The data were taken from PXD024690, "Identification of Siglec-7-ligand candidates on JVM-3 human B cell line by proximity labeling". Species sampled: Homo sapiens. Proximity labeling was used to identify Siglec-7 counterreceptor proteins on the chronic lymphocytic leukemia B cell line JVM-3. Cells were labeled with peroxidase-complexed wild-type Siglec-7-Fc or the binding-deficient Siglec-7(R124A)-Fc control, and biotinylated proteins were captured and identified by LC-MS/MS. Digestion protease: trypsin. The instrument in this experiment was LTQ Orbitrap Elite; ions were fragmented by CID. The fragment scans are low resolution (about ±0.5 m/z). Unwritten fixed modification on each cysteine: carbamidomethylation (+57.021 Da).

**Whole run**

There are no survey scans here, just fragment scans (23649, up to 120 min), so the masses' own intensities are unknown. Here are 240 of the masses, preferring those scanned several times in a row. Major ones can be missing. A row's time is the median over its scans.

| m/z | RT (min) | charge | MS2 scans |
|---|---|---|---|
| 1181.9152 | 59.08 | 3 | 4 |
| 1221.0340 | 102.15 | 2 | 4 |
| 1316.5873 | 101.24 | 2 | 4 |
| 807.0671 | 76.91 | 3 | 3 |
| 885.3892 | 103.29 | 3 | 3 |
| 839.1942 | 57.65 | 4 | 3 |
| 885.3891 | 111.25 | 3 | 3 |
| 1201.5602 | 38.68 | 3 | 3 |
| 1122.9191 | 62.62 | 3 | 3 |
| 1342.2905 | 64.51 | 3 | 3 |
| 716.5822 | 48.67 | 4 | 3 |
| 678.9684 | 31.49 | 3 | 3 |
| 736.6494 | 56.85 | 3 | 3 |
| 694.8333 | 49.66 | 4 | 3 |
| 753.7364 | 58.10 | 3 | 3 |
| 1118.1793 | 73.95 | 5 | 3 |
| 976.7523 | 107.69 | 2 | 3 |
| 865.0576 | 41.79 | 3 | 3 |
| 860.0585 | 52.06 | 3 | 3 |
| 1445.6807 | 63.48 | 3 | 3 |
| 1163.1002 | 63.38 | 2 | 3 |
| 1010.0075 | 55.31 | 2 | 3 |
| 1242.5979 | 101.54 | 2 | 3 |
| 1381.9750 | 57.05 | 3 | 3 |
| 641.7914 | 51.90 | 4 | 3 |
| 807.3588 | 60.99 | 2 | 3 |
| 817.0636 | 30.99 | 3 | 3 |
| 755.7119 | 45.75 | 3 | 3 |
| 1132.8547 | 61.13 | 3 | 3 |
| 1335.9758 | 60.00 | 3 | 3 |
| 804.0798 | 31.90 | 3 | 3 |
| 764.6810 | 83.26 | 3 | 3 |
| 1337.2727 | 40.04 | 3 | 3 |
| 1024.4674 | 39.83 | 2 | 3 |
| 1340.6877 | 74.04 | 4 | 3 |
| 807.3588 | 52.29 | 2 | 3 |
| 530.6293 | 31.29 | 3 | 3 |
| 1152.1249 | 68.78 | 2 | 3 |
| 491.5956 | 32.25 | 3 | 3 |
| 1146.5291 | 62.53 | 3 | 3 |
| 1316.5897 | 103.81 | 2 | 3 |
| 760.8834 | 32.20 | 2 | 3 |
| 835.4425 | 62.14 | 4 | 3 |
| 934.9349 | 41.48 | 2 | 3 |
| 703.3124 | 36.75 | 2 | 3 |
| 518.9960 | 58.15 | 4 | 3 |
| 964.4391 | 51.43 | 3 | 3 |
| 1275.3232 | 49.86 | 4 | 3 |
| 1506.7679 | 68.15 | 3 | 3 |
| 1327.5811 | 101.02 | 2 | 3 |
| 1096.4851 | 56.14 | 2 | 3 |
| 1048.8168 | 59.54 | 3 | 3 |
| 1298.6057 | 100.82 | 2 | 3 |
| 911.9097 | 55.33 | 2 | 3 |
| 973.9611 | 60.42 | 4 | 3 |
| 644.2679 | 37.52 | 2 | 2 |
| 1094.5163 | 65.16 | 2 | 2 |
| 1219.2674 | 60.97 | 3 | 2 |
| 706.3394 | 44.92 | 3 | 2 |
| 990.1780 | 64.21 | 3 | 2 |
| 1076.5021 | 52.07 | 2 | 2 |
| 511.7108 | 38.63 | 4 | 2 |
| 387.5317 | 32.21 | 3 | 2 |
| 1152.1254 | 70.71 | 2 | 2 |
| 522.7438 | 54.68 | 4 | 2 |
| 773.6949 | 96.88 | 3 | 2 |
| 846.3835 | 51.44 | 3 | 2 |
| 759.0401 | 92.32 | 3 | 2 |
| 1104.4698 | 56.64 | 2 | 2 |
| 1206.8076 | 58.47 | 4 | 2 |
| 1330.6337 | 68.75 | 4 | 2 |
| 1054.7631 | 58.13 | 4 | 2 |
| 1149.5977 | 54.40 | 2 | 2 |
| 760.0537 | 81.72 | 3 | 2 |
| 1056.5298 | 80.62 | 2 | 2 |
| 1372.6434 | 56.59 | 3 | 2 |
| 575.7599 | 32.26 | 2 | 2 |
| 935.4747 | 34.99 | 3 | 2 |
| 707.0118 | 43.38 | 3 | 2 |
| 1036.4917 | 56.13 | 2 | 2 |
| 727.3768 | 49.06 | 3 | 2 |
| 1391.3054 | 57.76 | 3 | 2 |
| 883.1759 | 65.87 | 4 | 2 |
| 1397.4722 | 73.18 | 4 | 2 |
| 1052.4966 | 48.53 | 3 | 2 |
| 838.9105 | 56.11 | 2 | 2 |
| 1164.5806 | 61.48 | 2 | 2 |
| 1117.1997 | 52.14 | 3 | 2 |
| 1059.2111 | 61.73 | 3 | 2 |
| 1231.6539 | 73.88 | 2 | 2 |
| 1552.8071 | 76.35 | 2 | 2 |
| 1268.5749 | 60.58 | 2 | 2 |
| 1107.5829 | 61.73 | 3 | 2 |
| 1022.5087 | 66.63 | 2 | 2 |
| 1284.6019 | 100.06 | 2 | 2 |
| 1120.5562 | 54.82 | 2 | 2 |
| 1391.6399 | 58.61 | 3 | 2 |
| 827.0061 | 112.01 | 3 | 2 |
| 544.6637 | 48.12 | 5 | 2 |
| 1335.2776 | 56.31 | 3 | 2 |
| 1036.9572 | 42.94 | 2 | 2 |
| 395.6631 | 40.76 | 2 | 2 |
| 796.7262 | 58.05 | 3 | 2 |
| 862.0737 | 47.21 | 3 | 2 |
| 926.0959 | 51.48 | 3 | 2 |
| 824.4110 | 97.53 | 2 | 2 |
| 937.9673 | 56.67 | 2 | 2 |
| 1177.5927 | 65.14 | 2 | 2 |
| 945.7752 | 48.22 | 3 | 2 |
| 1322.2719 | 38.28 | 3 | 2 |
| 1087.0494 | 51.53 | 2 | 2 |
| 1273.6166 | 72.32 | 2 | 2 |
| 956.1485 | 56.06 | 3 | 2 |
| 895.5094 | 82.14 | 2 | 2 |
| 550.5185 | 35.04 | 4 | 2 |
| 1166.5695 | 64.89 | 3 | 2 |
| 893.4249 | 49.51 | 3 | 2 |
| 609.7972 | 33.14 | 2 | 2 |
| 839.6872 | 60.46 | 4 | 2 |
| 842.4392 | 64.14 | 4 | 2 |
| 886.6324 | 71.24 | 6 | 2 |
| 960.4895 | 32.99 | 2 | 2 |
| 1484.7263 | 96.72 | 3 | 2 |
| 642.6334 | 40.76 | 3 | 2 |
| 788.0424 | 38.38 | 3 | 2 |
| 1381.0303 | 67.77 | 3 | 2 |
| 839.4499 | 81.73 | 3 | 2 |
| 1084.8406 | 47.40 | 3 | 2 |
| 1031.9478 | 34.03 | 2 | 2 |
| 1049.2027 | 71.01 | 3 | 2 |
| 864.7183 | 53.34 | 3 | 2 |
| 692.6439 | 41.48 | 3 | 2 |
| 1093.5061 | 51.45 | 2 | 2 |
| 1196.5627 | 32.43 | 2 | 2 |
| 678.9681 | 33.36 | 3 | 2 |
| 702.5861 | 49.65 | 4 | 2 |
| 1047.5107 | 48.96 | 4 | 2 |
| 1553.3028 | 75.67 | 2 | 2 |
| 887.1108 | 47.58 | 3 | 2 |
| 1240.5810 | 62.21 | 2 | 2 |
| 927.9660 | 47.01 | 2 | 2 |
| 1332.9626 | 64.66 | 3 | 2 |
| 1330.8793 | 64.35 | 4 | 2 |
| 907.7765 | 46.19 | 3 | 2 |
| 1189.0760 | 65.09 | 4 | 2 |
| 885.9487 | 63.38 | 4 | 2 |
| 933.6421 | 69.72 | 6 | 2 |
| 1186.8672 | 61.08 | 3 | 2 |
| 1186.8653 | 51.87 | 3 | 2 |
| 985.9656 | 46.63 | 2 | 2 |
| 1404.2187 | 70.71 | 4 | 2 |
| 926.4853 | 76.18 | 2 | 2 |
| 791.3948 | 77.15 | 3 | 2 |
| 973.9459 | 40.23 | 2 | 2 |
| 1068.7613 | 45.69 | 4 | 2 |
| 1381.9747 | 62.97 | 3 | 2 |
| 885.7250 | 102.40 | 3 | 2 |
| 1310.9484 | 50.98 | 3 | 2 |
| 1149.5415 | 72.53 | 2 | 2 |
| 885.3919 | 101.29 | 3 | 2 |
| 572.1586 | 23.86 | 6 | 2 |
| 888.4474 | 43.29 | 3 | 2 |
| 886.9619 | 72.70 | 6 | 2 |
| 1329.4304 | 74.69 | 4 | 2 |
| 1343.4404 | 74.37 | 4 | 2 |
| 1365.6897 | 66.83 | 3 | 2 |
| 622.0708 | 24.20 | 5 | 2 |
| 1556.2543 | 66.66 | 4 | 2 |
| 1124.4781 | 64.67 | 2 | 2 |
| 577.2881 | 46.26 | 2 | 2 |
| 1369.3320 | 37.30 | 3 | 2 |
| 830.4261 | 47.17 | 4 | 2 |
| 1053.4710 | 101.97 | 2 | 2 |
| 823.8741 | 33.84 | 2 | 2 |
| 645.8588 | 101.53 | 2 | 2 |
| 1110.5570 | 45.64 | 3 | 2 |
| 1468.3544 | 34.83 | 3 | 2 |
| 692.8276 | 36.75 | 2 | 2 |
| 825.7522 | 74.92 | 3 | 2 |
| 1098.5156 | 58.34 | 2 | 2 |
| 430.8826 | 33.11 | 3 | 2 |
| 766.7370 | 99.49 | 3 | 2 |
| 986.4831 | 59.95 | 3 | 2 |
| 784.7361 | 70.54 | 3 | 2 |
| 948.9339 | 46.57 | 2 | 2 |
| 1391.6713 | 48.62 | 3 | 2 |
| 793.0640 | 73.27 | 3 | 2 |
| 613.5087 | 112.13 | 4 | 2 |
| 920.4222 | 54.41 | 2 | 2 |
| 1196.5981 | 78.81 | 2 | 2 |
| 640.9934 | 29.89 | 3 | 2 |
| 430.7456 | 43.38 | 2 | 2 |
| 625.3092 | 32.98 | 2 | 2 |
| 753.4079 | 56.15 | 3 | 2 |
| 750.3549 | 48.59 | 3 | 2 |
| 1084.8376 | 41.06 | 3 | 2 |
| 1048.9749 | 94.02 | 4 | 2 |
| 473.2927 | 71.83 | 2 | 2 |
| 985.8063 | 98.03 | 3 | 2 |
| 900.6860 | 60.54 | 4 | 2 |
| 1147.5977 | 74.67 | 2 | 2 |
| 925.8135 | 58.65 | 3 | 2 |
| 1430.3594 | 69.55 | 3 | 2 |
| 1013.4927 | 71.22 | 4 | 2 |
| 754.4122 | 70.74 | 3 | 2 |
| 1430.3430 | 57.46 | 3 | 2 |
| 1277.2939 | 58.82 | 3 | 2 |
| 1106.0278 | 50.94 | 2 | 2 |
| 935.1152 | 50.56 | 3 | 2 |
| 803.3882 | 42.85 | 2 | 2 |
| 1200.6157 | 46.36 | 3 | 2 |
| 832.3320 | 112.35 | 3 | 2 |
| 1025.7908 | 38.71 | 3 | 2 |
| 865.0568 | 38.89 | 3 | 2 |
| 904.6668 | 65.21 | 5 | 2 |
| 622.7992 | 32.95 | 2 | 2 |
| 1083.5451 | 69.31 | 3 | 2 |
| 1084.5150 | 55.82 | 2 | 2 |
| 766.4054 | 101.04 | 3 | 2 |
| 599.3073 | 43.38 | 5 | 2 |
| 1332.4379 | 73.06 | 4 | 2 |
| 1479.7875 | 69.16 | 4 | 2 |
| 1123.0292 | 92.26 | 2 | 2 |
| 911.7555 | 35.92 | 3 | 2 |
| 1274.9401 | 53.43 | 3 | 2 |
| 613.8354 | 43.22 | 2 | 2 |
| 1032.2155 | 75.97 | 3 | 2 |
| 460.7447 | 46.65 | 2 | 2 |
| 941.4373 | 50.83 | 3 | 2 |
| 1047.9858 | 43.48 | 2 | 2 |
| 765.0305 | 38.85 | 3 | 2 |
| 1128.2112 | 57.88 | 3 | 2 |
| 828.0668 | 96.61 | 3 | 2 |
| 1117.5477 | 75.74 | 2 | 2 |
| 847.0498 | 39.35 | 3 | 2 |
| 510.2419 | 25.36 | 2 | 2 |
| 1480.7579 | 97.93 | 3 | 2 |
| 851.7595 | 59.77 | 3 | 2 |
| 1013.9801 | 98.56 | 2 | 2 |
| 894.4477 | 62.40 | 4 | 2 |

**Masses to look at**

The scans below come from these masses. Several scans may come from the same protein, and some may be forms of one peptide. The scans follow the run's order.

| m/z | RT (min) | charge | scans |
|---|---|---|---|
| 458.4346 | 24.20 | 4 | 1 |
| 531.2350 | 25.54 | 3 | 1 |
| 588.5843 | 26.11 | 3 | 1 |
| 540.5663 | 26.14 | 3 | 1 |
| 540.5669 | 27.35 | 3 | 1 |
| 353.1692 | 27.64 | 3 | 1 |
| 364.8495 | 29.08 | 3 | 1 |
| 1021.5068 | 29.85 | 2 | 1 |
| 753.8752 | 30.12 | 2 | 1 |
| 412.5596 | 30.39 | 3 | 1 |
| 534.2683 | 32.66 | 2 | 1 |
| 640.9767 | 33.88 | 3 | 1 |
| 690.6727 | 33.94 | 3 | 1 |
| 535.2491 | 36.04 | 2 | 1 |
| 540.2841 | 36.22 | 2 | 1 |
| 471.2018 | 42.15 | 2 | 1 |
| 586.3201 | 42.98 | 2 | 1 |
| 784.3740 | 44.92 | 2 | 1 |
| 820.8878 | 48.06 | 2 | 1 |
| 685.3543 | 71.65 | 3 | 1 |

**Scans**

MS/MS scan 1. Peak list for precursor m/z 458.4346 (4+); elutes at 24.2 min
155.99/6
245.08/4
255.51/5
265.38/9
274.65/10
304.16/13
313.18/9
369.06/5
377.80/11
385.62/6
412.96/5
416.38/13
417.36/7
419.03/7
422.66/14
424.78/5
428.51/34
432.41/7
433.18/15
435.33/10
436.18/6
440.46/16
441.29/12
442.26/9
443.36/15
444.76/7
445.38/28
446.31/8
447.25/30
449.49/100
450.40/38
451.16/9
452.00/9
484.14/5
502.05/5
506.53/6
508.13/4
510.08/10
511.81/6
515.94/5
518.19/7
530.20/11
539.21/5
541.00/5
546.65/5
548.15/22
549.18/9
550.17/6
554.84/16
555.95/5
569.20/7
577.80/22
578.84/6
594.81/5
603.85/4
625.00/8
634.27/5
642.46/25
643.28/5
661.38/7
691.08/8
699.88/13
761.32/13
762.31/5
Annotation: 304.16: y2, 433.18: y3, 548.15: y4, 274.65: y4^2+, 539.21: y8^2+, 603.85: y9^2+, 661.38: y10^2+, 510.08: b5, 313.18: b6^2+, 377.80: b7^2+, 577.80: b10^2+, 642.46: b11^2+, 428.51: b11^3+, 699.88: b12^2+, 530.20: y4-18 or y8-18^2+, 549.18: y4 M+1
Putative peptide: NHSGNDERDEEDEER (confidence 99%)
Source protein: PHD finger protein 6 (PHF6, Q8IWS0)

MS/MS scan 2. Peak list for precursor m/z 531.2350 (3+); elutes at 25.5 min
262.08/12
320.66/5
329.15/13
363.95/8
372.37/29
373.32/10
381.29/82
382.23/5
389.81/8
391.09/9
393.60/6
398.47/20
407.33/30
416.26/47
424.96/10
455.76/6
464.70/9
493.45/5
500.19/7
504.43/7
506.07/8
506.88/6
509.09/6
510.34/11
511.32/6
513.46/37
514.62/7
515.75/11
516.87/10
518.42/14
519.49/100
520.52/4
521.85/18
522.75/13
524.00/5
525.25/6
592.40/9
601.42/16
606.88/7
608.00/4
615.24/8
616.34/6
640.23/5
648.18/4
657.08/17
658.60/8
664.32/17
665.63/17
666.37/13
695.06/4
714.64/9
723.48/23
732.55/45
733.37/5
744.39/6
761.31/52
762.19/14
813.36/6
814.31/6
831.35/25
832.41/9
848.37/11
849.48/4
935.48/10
Annotation: 262.08: y2, 506.07: y4, 664.32: y6, 761.31: y7, 381.29: y7^2+, 848.37: y8, 424.96: y8^2+, 935.48: y9, 658.60: y12^2+, 732.55: y13^2+, 744.39: b6, 831.35: b7, 416.26: b7^2+, 464.70: b8^2+, 493.45: b9^2+, 665.63: b12^2+, 640.23: b5-17, 813.36: b7-18, 814.31: b7-17, 407.33: b7-18^2+, 455.76: b8-18^2+, 329.15: b5^2+ or b9^3+, 391.09: y3 or b3, 592.40: b11-18^2+ or y11-18^2+, 601.42: y11^2+ or b11^2+, 723.48: b13^2+ or y13-18^2+, 762.19: y7 M+1, 832.41: b7 M+1, 849.48: y8 M+1
Putative peptide: KFDHESSPGTDEDK (confidence 99%)
Source protein: Peptidyl-prolyl cis-trans isomerase G (PPIG, Q13427)

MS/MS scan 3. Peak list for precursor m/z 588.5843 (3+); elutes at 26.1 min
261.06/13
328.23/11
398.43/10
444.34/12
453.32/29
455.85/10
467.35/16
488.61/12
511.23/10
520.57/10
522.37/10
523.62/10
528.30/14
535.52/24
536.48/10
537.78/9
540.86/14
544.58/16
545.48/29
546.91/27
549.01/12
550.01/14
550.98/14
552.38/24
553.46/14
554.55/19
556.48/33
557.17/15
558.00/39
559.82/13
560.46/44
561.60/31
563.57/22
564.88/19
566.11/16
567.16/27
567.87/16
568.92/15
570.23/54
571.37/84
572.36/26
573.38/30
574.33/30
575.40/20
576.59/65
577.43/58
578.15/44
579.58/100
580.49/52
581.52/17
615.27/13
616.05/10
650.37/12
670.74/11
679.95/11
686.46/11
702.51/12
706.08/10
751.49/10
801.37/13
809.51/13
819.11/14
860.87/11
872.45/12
Annotation: 650.37: y6, 751.49: y7, 453.32: y9^2+, 556.48: b4, 558.00: b10^2+, 615.27: b11^2+, 679.95: b12^2+, 801.37: b14^2+
Putative peptide: [Formyl]-KFDHESSPGTDEDKSG (confidence 15%); alternatively KFDHESS[Formyl]PGTDEDKSG (confidence 10%); alternatively KFDHES[Formyl]SPGTDEDKSG (confidence 10%)
The fragments leave the site open.
Source protein: Peptidyl-prolyl cis-trans isomerase G (PPIG, Q13427), if the peptide is right

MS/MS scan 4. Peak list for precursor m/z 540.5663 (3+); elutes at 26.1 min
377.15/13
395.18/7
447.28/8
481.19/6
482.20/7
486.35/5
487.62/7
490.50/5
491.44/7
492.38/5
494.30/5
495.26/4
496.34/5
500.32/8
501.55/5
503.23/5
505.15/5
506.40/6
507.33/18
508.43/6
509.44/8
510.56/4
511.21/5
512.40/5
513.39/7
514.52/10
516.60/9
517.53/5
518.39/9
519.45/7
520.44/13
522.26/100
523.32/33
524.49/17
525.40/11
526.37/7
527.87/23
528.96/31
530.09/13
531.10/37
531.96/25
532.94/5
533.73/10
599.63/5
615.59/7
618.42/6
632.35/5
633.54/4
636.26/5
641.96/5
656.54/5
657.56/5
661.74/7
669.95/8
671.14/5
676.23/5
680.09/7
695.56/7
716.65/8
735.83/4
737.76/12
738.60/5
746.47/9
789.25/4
Annotation: no ion series assigned
Putative peptide: not identified

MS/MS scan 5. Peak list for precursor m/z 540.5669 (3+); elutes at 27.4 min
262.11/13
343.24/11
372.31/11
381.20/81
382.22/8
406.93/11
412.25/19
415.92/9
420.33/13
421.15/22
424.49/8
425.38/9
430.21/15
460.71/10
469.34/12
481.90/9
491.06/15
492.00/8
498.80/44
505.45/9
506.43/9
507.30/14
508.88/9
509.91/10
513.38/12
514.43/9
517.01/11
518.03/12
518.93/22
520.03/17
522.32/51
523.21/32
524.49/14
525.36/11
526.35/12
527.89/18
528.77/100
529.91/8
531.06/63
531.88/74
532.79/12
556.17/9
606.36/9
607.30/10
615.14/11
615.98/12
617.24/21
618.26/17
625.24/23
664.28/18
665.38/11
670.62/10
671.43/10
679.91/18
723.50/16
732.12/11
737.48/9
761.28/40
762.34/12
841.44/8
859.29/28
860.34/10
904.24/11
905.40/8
Relative to scan 2, the neutral mass is about 28.00 Da heavier. Shared peaks include that scan's y2, y6, y7 and y7^2+. Moved by the same mass, divided by the ion's charge: scan 2's b7 to 859.29, b7^2+ to 430.21, b9^2+ to 507.30, b12^2+ to 679.91.
Annotation: 262.11: y2, 607.30: y5, 664.28: y6, 761.28: y7, 381.20: y7^2+, 556.17: b4, 343.24: b5^2+, 859.29: b7, 430.21: b7^2+, 507.30: b9^2+, 615.14: b11^2+, 679.91: b12^2+, 737.48: b13^2+, 762.34: y7 M+1, 860.34: b7 M+1
Putative peptide: [Formyl]-KFDHESSPGTDEDK (confidence 80%)
Source protein: Peptidyl-prolyl cis-trans isomerase G (PPIG, Q13427), if the peptide is right

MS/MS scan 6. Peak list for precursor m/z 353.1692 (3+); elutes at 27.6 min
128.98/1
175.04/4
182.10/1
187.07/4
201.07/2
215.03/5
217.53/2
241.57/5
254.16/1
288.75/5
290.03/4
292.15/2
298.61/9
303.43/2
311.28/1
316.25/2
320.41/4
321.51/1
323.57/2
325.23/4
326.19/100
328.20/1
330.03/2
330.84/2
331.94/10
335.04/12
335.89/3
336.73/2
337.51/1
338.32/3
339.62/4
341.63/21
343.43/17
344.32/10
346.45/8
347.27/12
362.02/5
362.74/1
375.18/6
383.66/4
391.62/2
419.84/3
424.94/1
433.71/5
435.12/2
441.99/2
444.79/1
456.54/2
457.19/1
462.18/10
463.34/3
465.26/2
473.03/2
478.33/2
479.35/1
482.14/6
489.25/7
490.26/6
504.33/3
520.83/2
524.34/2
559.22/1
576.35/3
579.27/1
Annotation: 335.04: y2, 482.14: y3, 298.61: y4^2+, 383.66: y6^2+, 462.18: b4, 576.35: b5, 347.27: parent-18^3+, 463.34: b4 M+1
Putative peptide: KYGLNM[Oxidation]CR (confidence 99%)
Source protein: Small ribosomal subunit protein uS14 (RPS29, P62273)

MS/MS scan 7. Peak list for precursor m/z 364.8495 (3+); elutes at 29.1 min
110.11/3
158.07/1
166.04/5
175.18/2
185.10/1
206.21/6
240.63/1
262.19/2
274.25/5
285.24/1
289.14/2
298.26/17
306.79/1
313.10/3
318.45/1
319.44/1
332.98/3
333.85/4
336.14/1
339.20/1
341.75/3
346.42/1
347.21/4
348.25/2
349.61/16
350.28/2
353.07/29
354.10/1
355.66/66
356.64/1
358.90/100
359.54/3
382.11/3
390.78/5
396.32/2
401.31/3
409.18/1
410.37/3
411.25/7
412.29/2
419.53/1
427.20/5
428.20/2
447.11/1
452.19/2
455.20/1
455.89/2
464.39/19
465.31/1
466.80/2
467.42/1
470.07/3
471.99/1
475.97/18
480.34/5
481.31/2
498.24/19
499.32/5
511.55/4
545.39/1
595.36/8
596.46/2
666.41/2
Annotation: 175.18: y1, 274.25: y2, 411.25: y3, 333.85: y6^2+, 390.78: y7^2+, 464.39: y8^2+, 166.04: b1, 313.10: b2, 427.20: b3, 341.75: b6^2+, 298.26: b5^2+ or y5^2+, 498.24: b4 or y4, 358.90: parent-18^3+, 110.11: imm. H, 412.29: y3 M+1, 428.20: b3 M+1
Putative peptide: [Formyl]-HFNAPSHVR (confidence 90%)
Source protein: Ribosomal protein uL24-like (RPL26L1, Q9UNX3)

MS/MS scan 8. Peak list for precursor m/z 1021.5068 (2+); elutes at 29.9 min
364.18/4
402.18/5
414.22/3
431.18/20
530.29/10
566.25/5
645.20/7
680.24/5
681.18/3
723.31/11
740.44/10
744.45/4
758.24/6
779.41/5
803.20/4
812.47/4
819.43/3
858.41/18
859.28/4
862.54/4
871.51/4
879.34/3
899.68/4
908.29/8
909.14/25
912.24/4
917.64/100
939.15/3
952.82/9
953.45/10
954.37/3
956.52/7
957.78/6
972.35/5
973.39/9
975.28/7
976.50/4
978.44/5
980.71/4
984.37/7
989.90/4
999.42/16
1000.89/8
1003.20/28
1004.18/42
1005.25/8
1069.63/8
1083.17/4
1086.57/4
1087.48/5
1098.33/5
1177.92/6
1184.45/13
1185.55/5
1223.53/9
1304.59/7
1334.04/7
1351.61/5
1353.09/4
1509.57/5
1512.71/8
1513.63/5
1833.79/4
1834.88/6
Annotation: 402.18: y4, 530.29: y5, 645.20: y6, 744.45: y7, 858.41: y8, 973.39: y9, 1086.57: y10, 1223.53: y11, 1351.61: y12, 1509.57: y14, 1833.79: y17, 917.64: y17^2+, 953.45: y18^2+, 819.43: b8, 1069.63: b10, 1184.45: b11, 1512.71: b14, 859.28: y8 M+1, 1185.55: b11 M+1, 1513.63: b14 M+1, 1834.88: y17 M+1
Putative peptide: HAPINSAQHLDNVDQTGPK (confidence 99%)
Source protein: Ribosomal RNA-processing protein 8 (RRP8, O43159)

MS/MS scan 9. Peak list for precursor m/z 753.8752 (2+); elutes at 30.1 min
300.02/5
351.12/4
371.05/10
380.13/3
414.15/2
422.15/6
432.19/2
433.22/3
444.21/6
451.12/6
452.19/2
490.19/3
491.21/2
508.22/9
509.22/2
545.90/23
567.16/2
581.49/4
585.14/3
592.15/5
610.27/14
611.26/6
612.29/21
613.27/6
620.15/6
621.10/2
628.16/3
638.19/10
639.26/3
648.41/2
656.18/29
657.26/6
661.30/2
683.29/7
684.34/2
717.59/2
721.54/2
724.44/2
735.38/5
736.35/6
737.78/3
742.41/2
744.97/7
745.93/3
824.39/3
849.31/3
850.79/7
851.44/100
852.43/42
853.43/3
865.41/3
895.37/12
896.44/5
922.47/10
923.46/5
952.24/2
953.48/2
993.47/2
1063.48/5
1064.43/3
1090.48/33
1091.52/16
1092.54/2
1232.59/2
Annotation: 444.21: y4, 612.29: y6, 683.29: y7, 851.44: y9, 922.47: y10, 993.47: y11, 1090.48: y12, 545.90: y12^2+, 585.14: b6, 656.18: b7, 824.39: b9, 895.37: b10, 1063.48: b12, 736.35: y8-18, 567.16: b6-18, 638.19: b7-18, 735.38: b8-18, 628.16: a7, 744.97: parent-18^2+, 613.27: y6 M+1, 657.26: b7 M+1, 684.34: y7 M+1, 852.43: y9 M+1, 896.44: b10 M+1, 923.46: y10 M+1, 1064.43: b12 M+1, 1091.52: y12 M+1
Putative peptide: [Formyl]-SETAPAAPAAPAPAEK (confidence 70%); alternatively S[Formyl]ETAPAAPAAPAPAEK (confidence 10%); alternatively SET[Formyl]APAAPAAPAPAEK (confidence 5%)
The fragments leave the site open.
Source protein: Histone H1.4 (H1-4, P10412)

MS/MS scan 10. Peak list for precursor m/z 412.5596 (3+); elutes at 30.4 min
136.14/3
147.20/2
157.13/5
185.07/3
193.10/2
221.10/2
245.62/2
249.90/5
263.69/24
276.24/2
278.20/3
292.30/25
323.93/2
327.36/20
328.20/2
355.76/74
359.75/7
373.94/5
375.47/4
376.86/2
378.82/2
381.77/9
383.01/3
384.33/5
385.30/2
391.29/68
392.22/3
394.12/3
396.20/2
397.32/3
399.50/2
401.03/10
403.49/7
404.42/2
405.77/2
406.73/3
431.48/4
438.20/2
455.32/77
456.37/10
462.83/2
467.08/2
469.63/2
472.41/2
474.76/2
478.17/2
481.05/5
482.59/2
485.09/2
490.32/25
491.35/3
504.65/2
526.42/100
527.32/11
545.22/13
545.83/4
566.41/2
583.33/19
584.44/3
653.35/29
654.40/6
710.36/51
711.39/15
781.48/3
Annotation: 490.32: y4, 653.35: y5, 327.36: y5^2+, 710.36: y6, 355.76: y6^2+, 781.48: y7, 391.29: y7^2+, 157.13: b3^2+, 384.33: b4, 455.32: b5, 526.42: b6, 263.69: b6^2+, 583.33: b7, 292.30: b7^2+, 373.94: b8^2+, 431.48: b9^2+, 545.22: b11^2+ or y11-18^2+, 136.14: imm. Y, 456.37: b5 M+1, 491.35: y4 M+1, 527.32: b6 M+1, 584.44: b7 M+1, 654.40: y5 M+1, 711.39: y6 M+1
Putative peptide: KALAAAGYDVEK (confidence 99%)
Source protein: Histone H1.4 (H1-4, P10412) (or a close relative)

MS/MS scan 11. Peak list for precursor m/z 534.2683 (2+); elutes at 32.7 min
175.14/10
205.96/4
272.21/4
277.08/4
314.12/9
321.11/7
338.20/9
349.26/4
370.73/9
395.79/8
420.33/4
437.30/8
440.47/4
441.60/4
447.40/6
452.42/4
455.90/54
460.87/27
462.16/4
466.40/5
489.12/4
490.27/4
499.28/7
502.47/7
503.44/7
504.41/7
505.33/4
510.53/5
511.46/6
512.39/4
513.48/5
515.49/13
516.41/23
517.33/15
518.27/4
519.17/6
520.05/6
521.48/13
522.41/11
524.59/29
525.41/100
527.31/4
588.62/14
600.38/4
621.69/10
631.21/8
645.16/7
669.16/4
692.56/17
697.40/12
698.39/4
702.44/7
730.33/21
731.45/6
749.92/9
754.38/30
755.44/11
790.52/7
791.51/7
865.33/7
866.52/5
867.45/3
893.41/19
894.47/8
Annotation: 175.14: y1, 338.20: y2, 437.30: y3, 600.38: y4, 697.40: y5, 349.26: y5^2+, 754.38: y6, 455.90: y7^2+, 314.12: b2, 631.21: b5, 730.33: b6, 893.41: b7, 321.11: y2-17, 525.41: parent-18^2+, 698.39: y5 M+1, 731.45: b6 M+1, 755.44: y6 M+1, 894.47: b7 M+1
Putative peptide: [Formyl]-ERGPYVYR (confidence 80%)
Source protein: Scavenger receptor class B member 1 (SCARB1, Q8WTV0), if the peptide is right

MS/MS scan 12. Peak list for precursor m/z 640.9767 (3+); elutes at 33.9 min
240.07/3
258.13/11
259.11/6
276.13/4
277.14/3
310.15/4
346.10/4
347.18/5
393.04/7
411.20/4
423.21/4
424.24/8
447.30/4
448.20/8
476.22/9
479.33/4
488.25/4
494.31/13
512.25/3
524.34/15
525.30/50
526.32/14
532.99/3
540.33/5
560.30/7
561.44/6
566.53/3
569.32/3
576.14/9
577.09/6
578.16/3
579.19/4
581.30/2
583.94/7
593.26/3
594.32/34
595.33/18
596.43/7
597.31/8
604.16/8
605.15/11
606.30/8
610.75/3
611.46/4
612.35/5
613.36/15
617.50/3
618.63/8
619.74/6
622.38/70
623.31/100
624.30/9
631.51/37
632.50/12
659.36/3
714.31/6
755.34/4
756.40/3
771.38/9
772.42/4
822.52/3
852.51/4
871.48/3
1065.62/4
Annotation: no ion series assigned
Putative peptide: unknown

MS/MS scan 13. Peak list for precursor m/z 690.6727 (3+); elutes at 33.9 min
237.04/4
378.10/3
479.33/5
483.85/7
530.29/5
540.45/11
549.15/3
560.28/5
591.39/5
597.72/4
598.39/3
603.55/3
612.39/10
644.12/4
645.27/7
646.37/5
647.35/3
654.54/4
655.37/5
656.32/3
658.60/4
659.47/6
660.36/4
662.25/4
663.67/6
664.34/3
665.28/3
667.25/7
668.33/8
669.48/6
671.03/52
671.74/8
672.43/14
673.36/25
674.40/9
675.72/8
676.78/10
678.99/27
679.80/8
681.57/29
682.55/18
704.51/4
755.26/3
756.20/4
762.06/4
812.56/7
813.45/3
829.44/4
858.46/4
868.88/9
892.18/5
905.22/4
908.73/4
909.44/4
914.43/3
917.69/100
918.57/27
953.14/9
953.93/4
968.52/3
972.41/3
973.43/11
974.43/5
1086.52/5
Compared with scan 8, this peptide measures about 28.00 Da heavier. Shared peaks include that scan's y5, y6, y8, y9, y10, y17^2+ and y18^2+.
Annotation: 530.29: y5, 645.27: y6, 858.46: y8, 973.43: y9, 1086.52: y10, 612.39: y11^2+, 676.78: y12^2+, 812.56: y15^2+, 868.88: y16^2+, 917.69: y17^2+, 953.14: y18^2+, 237.04: b2, 829.44: b8-18, 540.45: b10-18^2+, 974.43: y9 M+1
Putative peptide: [Formyl]-HAPINSAQHLDNVDQTGPK (confidence 85%)
Source protein: Ribosomal RNA-processing protein 8 (RRP8, O43159)

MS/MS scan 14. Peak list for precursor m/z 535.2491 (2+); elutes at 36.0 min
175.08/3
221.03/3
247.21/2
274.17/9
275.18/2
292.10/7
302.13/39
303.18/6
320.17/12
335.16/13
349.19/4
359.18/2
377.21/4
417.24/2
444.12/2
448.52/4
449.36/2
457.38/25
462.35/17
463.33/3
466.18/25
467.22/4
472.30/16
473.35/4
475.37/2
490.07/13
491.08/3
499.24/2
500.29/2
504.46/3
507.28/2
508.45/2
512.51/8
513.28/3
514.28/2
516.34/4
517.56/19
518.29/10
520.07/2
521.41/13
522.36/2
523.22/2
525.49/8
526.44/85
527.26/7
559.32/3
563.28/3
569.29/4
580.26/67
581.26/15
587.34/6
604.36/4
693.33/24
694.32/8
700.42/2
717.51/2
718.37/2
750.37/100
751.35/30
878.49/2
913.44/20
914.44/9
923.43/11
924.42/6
Annotation: 175.08: y1, 335.16: y2, 466.18: y3, 580.26: y4, 693.33: y5, 750.37: y6, 913.44: y7, 457.38: y7^2+, 320.17: b2, 377.21: b3, 604.36: b5, 563.28: y4-17, 302.13: b2-18, 359.18: b3-18, 472.30: b4-18, 587.34: b5-17, 718.37: b6-17, 292.10: a2, 349.19: a3, 526.44: parent-18^2+, 467.22: y3 M+1, 581.26: y4 M+1, 694.32: y5 M+1, 751.35: y6 M+1, 914.44: y7 M+1
Putative peptide: [Formyl]-KYGLNMCR (confidence 85%)
Source protein: Small ribosomal subunit protein uS14 (RPS29, P62273)

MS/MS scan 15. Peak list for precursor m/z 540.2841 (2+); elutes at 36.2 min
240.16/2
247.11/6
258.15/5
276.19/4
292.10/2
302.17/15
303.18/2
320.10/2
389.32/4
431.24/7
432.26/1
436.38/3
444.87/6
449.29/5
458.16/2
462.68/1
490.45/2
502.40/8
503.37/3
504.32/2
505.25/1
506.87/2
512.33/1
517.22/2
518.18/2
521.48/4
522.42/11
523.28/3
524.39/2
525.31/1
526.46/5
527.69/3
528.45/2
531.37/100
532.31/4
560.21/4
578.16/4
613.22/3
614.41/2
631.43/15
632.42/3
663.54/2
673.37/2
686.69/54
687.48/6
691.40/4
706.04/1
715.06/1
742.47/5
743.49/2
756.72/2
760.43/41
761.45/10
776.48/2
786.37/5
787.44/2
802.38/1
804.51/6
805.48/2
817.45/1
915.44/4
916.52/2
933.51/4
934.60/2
Annotation: 276.19: y2, 389.32: y3, 502.40: y4, 631.43: y5, 760.43: y6, 444.87: y7^2+, 449.29: b3, 578.16: b4, 691.40: b5, 804.51: b6, 933.51: b7, 258.15: y2-18, 742.47: y6-18, 302.17: b2-18, 431.24: b3-18, 560.21: b4-18, 673.37: b5-18, 786.37: b6-18, 915.44: b7-18, 531.37: parent-18^2+, 503.37: y4 M+1, 632.42: y5 M+1, 761.45: y6 M+1, 805.48: b6 M+1, 934.60: b7 M+1
Putative peptide: [Formyl]-YKEELIEK (confidence 85%)
Source protein: Ribosomal protein uL24-like (RPL26L1, Q9UNX3)

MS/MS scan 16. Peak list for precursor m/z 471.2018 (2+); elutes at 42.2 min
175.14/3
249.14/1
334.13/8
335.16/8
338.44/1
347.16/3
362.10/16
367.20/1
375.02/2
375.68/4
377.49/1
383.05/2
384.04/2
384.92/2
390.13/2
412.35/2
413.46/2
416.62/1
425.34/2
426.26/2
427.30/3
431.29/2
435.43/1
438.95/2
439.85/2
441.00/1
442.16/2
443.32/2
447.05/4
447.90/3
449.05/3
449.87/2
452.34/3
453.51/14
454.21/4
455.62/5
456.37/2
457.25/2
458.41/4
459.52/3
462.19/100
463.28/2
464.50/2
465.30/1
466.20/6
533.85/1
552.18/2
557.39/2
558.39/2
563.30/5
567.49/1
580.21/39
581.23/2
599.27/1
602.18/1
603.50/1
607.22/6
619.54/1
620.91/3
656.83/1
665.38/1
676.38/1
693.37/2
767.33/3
Compared with scan 14, the neutral mass is about 128.09 Da lighter. The peaks in common include scan 14's y1, y2, y3 and y4.
Annotation: 175.14: y1, 335.16: y2, 466.20: y3, 580.21: y4, 347.16: y5^2+, 375.68: y6^2+, 362.10: b3, 607.22: b5, 767.33: b6, 563.30: y4-17, 334.13: a3, 462.19: parent-18^2+, 581.23: y4 M+1
Putative peptide: [Formyl]-YGLNMCR (confidence 90%)
Source protein: Small ribosomal subunit protein uS14 (RPS29, P62273)

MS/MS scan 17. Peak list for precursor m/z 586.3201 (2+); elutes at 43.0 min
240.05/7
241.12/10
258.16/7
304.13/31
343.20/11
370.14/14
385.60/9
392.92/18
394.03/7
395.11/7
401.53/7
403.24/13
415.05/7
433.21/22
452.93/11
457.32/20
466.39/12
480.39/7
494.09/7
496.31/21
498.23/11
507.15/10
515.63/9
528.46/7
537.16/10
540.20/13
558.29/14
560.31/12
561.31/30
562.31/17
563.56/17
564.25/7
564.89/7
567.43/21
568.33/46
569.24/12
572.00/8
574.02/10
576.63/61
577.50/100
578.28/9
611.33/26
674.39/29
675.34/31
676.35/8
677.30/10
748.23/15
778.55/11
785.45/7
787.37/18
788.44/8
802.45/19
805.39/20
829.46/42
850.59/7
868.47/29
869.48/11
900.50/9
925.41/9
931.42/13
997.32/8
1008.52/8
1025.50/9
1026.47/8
Annotation: 304.13: y2, 433.21: y3, 561.31: y4, 674.39: y5, 802.45: y6, 931.42: y7, 466.39: y7^2+, 241.12: b2, 370.14: b3, 498.23: b4, 611.33: b5, 868.47: b7, 785.45: y6-17, 850.59: b7-18, 577.50: parent-18^2+, 869.48: b7 M+1
Putative peptide: [Formyl]-LVEQLKEER (confidence 90%)
Source protein: Luc7-like protein 3 (LUC7L3, O95232)

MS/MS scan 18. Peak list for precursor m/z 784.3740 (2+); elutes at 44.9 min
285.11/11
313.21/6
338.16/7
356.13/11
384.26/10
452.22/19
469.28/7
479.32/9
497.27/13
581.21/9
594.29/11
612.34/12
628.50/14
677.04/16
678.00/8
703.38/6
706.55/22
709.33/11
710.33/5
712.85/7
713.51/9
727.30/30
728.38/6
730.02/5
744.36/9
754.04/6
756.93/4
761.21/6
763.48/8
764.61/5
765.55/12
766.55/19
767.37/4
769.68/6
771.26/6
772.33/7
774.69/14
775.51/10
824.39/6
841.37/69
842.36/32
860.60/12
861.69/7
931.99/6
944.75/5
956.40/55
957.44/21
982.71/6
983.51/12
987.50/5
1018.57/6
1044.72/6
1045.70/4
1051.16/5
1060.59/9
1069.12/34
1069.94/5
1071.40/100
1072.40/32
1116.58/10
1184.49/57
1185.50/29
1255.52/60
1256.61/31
Annotation: 338.16: y2, 452.22: y3, 581.21: y4, 744.36: y5, 841.37: y6, 956.40: y7, 1071.40: y8, 1184.49: y9, 1255.52: y10, 628.50: y10^2+, 706.55: y12^2+, 313.21: b4, 384.26: b5, 497.27: b6, 612.34: b7, 727.30: b8, 824.39: b9, 987.50: b10, 1116.58: b11, 479.32: b6-18, 594.29: b7-18, 709.33: b8-18, 285.11: a4, 356.13: a5, 469.28: a6, 728.38: b8 M+1, 842.36: y6 M+1, 957.44: y7 M+1, 1072.40: y8 M+1, 1185.50: y9 M+1, 1256.61: y10 M+1
Putative peptide: GVGVALDDPYENYR (confidence 99%)
Source protein: Calcium homeostasis endoplasmic reticulum protein (CHERP, Q8IWX8)

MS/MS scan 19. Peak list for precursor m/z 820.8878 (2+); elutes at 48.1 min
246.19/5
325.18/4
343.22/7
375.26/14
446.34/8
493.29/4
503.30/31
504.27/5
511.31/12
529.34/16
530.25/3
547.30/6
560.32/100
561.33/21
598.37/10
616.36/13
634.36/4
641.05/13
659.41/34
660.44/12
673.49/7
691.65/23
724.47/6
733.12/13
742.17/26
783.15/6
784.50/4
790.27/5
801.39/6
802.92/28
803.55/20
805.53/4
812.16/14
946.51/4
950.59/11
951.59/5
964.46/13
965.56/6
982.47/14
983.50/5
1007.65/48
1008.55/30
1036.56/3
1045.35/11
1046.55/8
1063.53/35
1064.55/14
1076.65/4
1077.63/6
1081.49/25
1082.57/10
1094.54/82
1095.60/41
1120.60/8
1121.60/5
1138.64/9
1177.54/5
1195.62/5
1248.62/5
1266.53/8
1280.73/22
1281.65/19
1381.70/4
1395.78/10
Annotation: no ion series assigned
Putative peptide: not identified

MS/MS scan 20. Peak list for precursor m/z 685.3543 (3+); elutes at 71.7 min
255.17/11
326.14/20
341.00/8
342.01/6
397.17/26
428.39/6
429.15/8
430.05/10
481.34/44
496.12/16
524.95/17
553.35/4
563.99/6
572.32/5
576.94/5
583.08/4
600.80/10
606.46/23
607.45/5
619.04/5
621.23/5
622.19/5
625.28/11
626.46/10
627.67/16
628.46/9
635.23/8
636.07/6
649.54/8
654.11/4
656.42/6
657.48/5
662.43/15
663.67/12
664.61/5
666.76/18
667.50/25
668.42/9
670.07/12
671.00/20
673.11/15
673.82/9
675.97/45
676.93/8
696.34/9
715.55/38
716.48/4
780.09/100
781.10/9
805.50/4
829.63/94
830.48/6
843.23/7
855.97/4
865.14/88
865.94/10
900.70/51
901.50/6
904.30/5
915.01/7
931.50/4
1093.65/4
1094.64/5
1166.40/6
Annotation: 481.34: y8^2+, 524.95: y9^2+, 606.46: y10^2+, 715.55: y12^2+, 780.09: y13^2+, 829.63: y14^2+, 865.14: y15^2+, 900.70: y16^2+, 600.80: y16^3+, 255.17: b2, 326.14: b3, 397.17: b4, 496.12: b5, 625.28: b6, 696.34: b7, 671.00: y11-18^2+, 855.97: y15-18^2+, 635.23: b12-18^2+, 931.50: b17-18^2+
Putative peptide: [Formyl]-LLAAVEAFYSPPSHDRPR (confidence 85%)
Source protein: Calcium homeostasis endoplasmic reticulum protein (CHERP, Q8IWX8)

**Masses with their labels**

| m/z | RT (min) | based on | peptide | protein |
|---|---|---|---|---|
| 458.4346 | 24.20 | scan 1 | NHSGNDERDEEDEER | PHF6 |
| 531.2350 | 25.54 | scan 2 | KFDHESSPGTDEDK | PPIG |
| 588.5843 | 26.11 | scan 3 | [Formyl]-KFDHESSPGTDEDKSG (only a guess) | PPIG, if the peptide is right |
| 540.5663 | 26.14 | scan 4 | no label | - |
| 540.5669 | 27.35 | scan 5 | [Formyl]-KFDHESSPGTDEDK (uncertain) | PPIG, if the peptide is right |
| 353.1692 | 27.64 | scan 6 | KYGLNM[Oxidation]CR | RPS29 |
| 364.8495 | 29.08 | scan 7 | [Formyl]-HFNAPSHVR | RPL26L1 |
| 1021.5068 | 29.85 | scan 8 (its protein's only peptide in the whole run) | HAPINSAQHLDNVDQTGPK | RRP8 (rests on one peptide) |
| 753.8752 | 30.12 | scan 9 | [Formyl]-SETAPAAPAAPAPAEK (site uncertain) | H1-4 |
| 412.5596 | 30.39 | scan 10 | KALAAAGYDVEK | H1-4 (or a close relative) |
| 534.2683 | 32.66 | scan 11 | [Formyl]-ERGPYVYR (uncertain) | SCARB1, if the peptide is right |
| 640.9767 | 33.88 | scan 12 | no label | - |
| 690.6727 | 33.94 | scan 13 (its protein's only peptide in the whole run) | [Formyl]-HAPINSAQHLDNVDQTGPK | RRP8 (rests on one peptide) |
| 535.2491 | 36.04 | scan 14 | [Formyl]-KYGLNMCR | RPS29 |
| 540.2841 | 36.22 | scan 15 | [Formyl]-YKEELIEK | RPL26L1 |
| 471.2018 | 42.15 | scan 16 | [Formyl]-YGLNMCR | RPS29 |
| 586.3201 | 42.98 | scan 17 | [Formyl]-LVEQLKEER | LUC7L3 |
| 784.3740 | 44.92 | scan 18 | GVGVALDDPYENYR | CHERP |
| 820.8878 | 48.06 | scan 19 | no label | - |
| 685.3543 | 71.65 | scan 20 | [Formyl]-LLAAVEAFYSPPSHDRPR | CHERP |

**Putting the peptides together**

- Scans 6, 14 and 16: 2 peptides of Small ribosomal subunit protein uS14 (RPS29, P62273). These scans cover residues 33-40 of its 56 residues.
- Scans 7 and 15: 2 peptides of Ribosomal protein uL24-like (RPL26L1, Q9UNX3). These scans cover residues 18-26 and 135-142 of its 145 residues.
- Scans 9 and 10: 2 peptides of Histone H1.4 (H1-4, P10412). These scans cover residues 2-17 and 64-75 of its 219 residues. 1 of the peptides could also come from a close relative.
- Scans 18 and 20: 2 peptides of Calcium homeostasis endoplasmic reticulum protein (CHERP, Q8IWX8). These scans cover residues 686-703 and 885-898 of its 916 residues.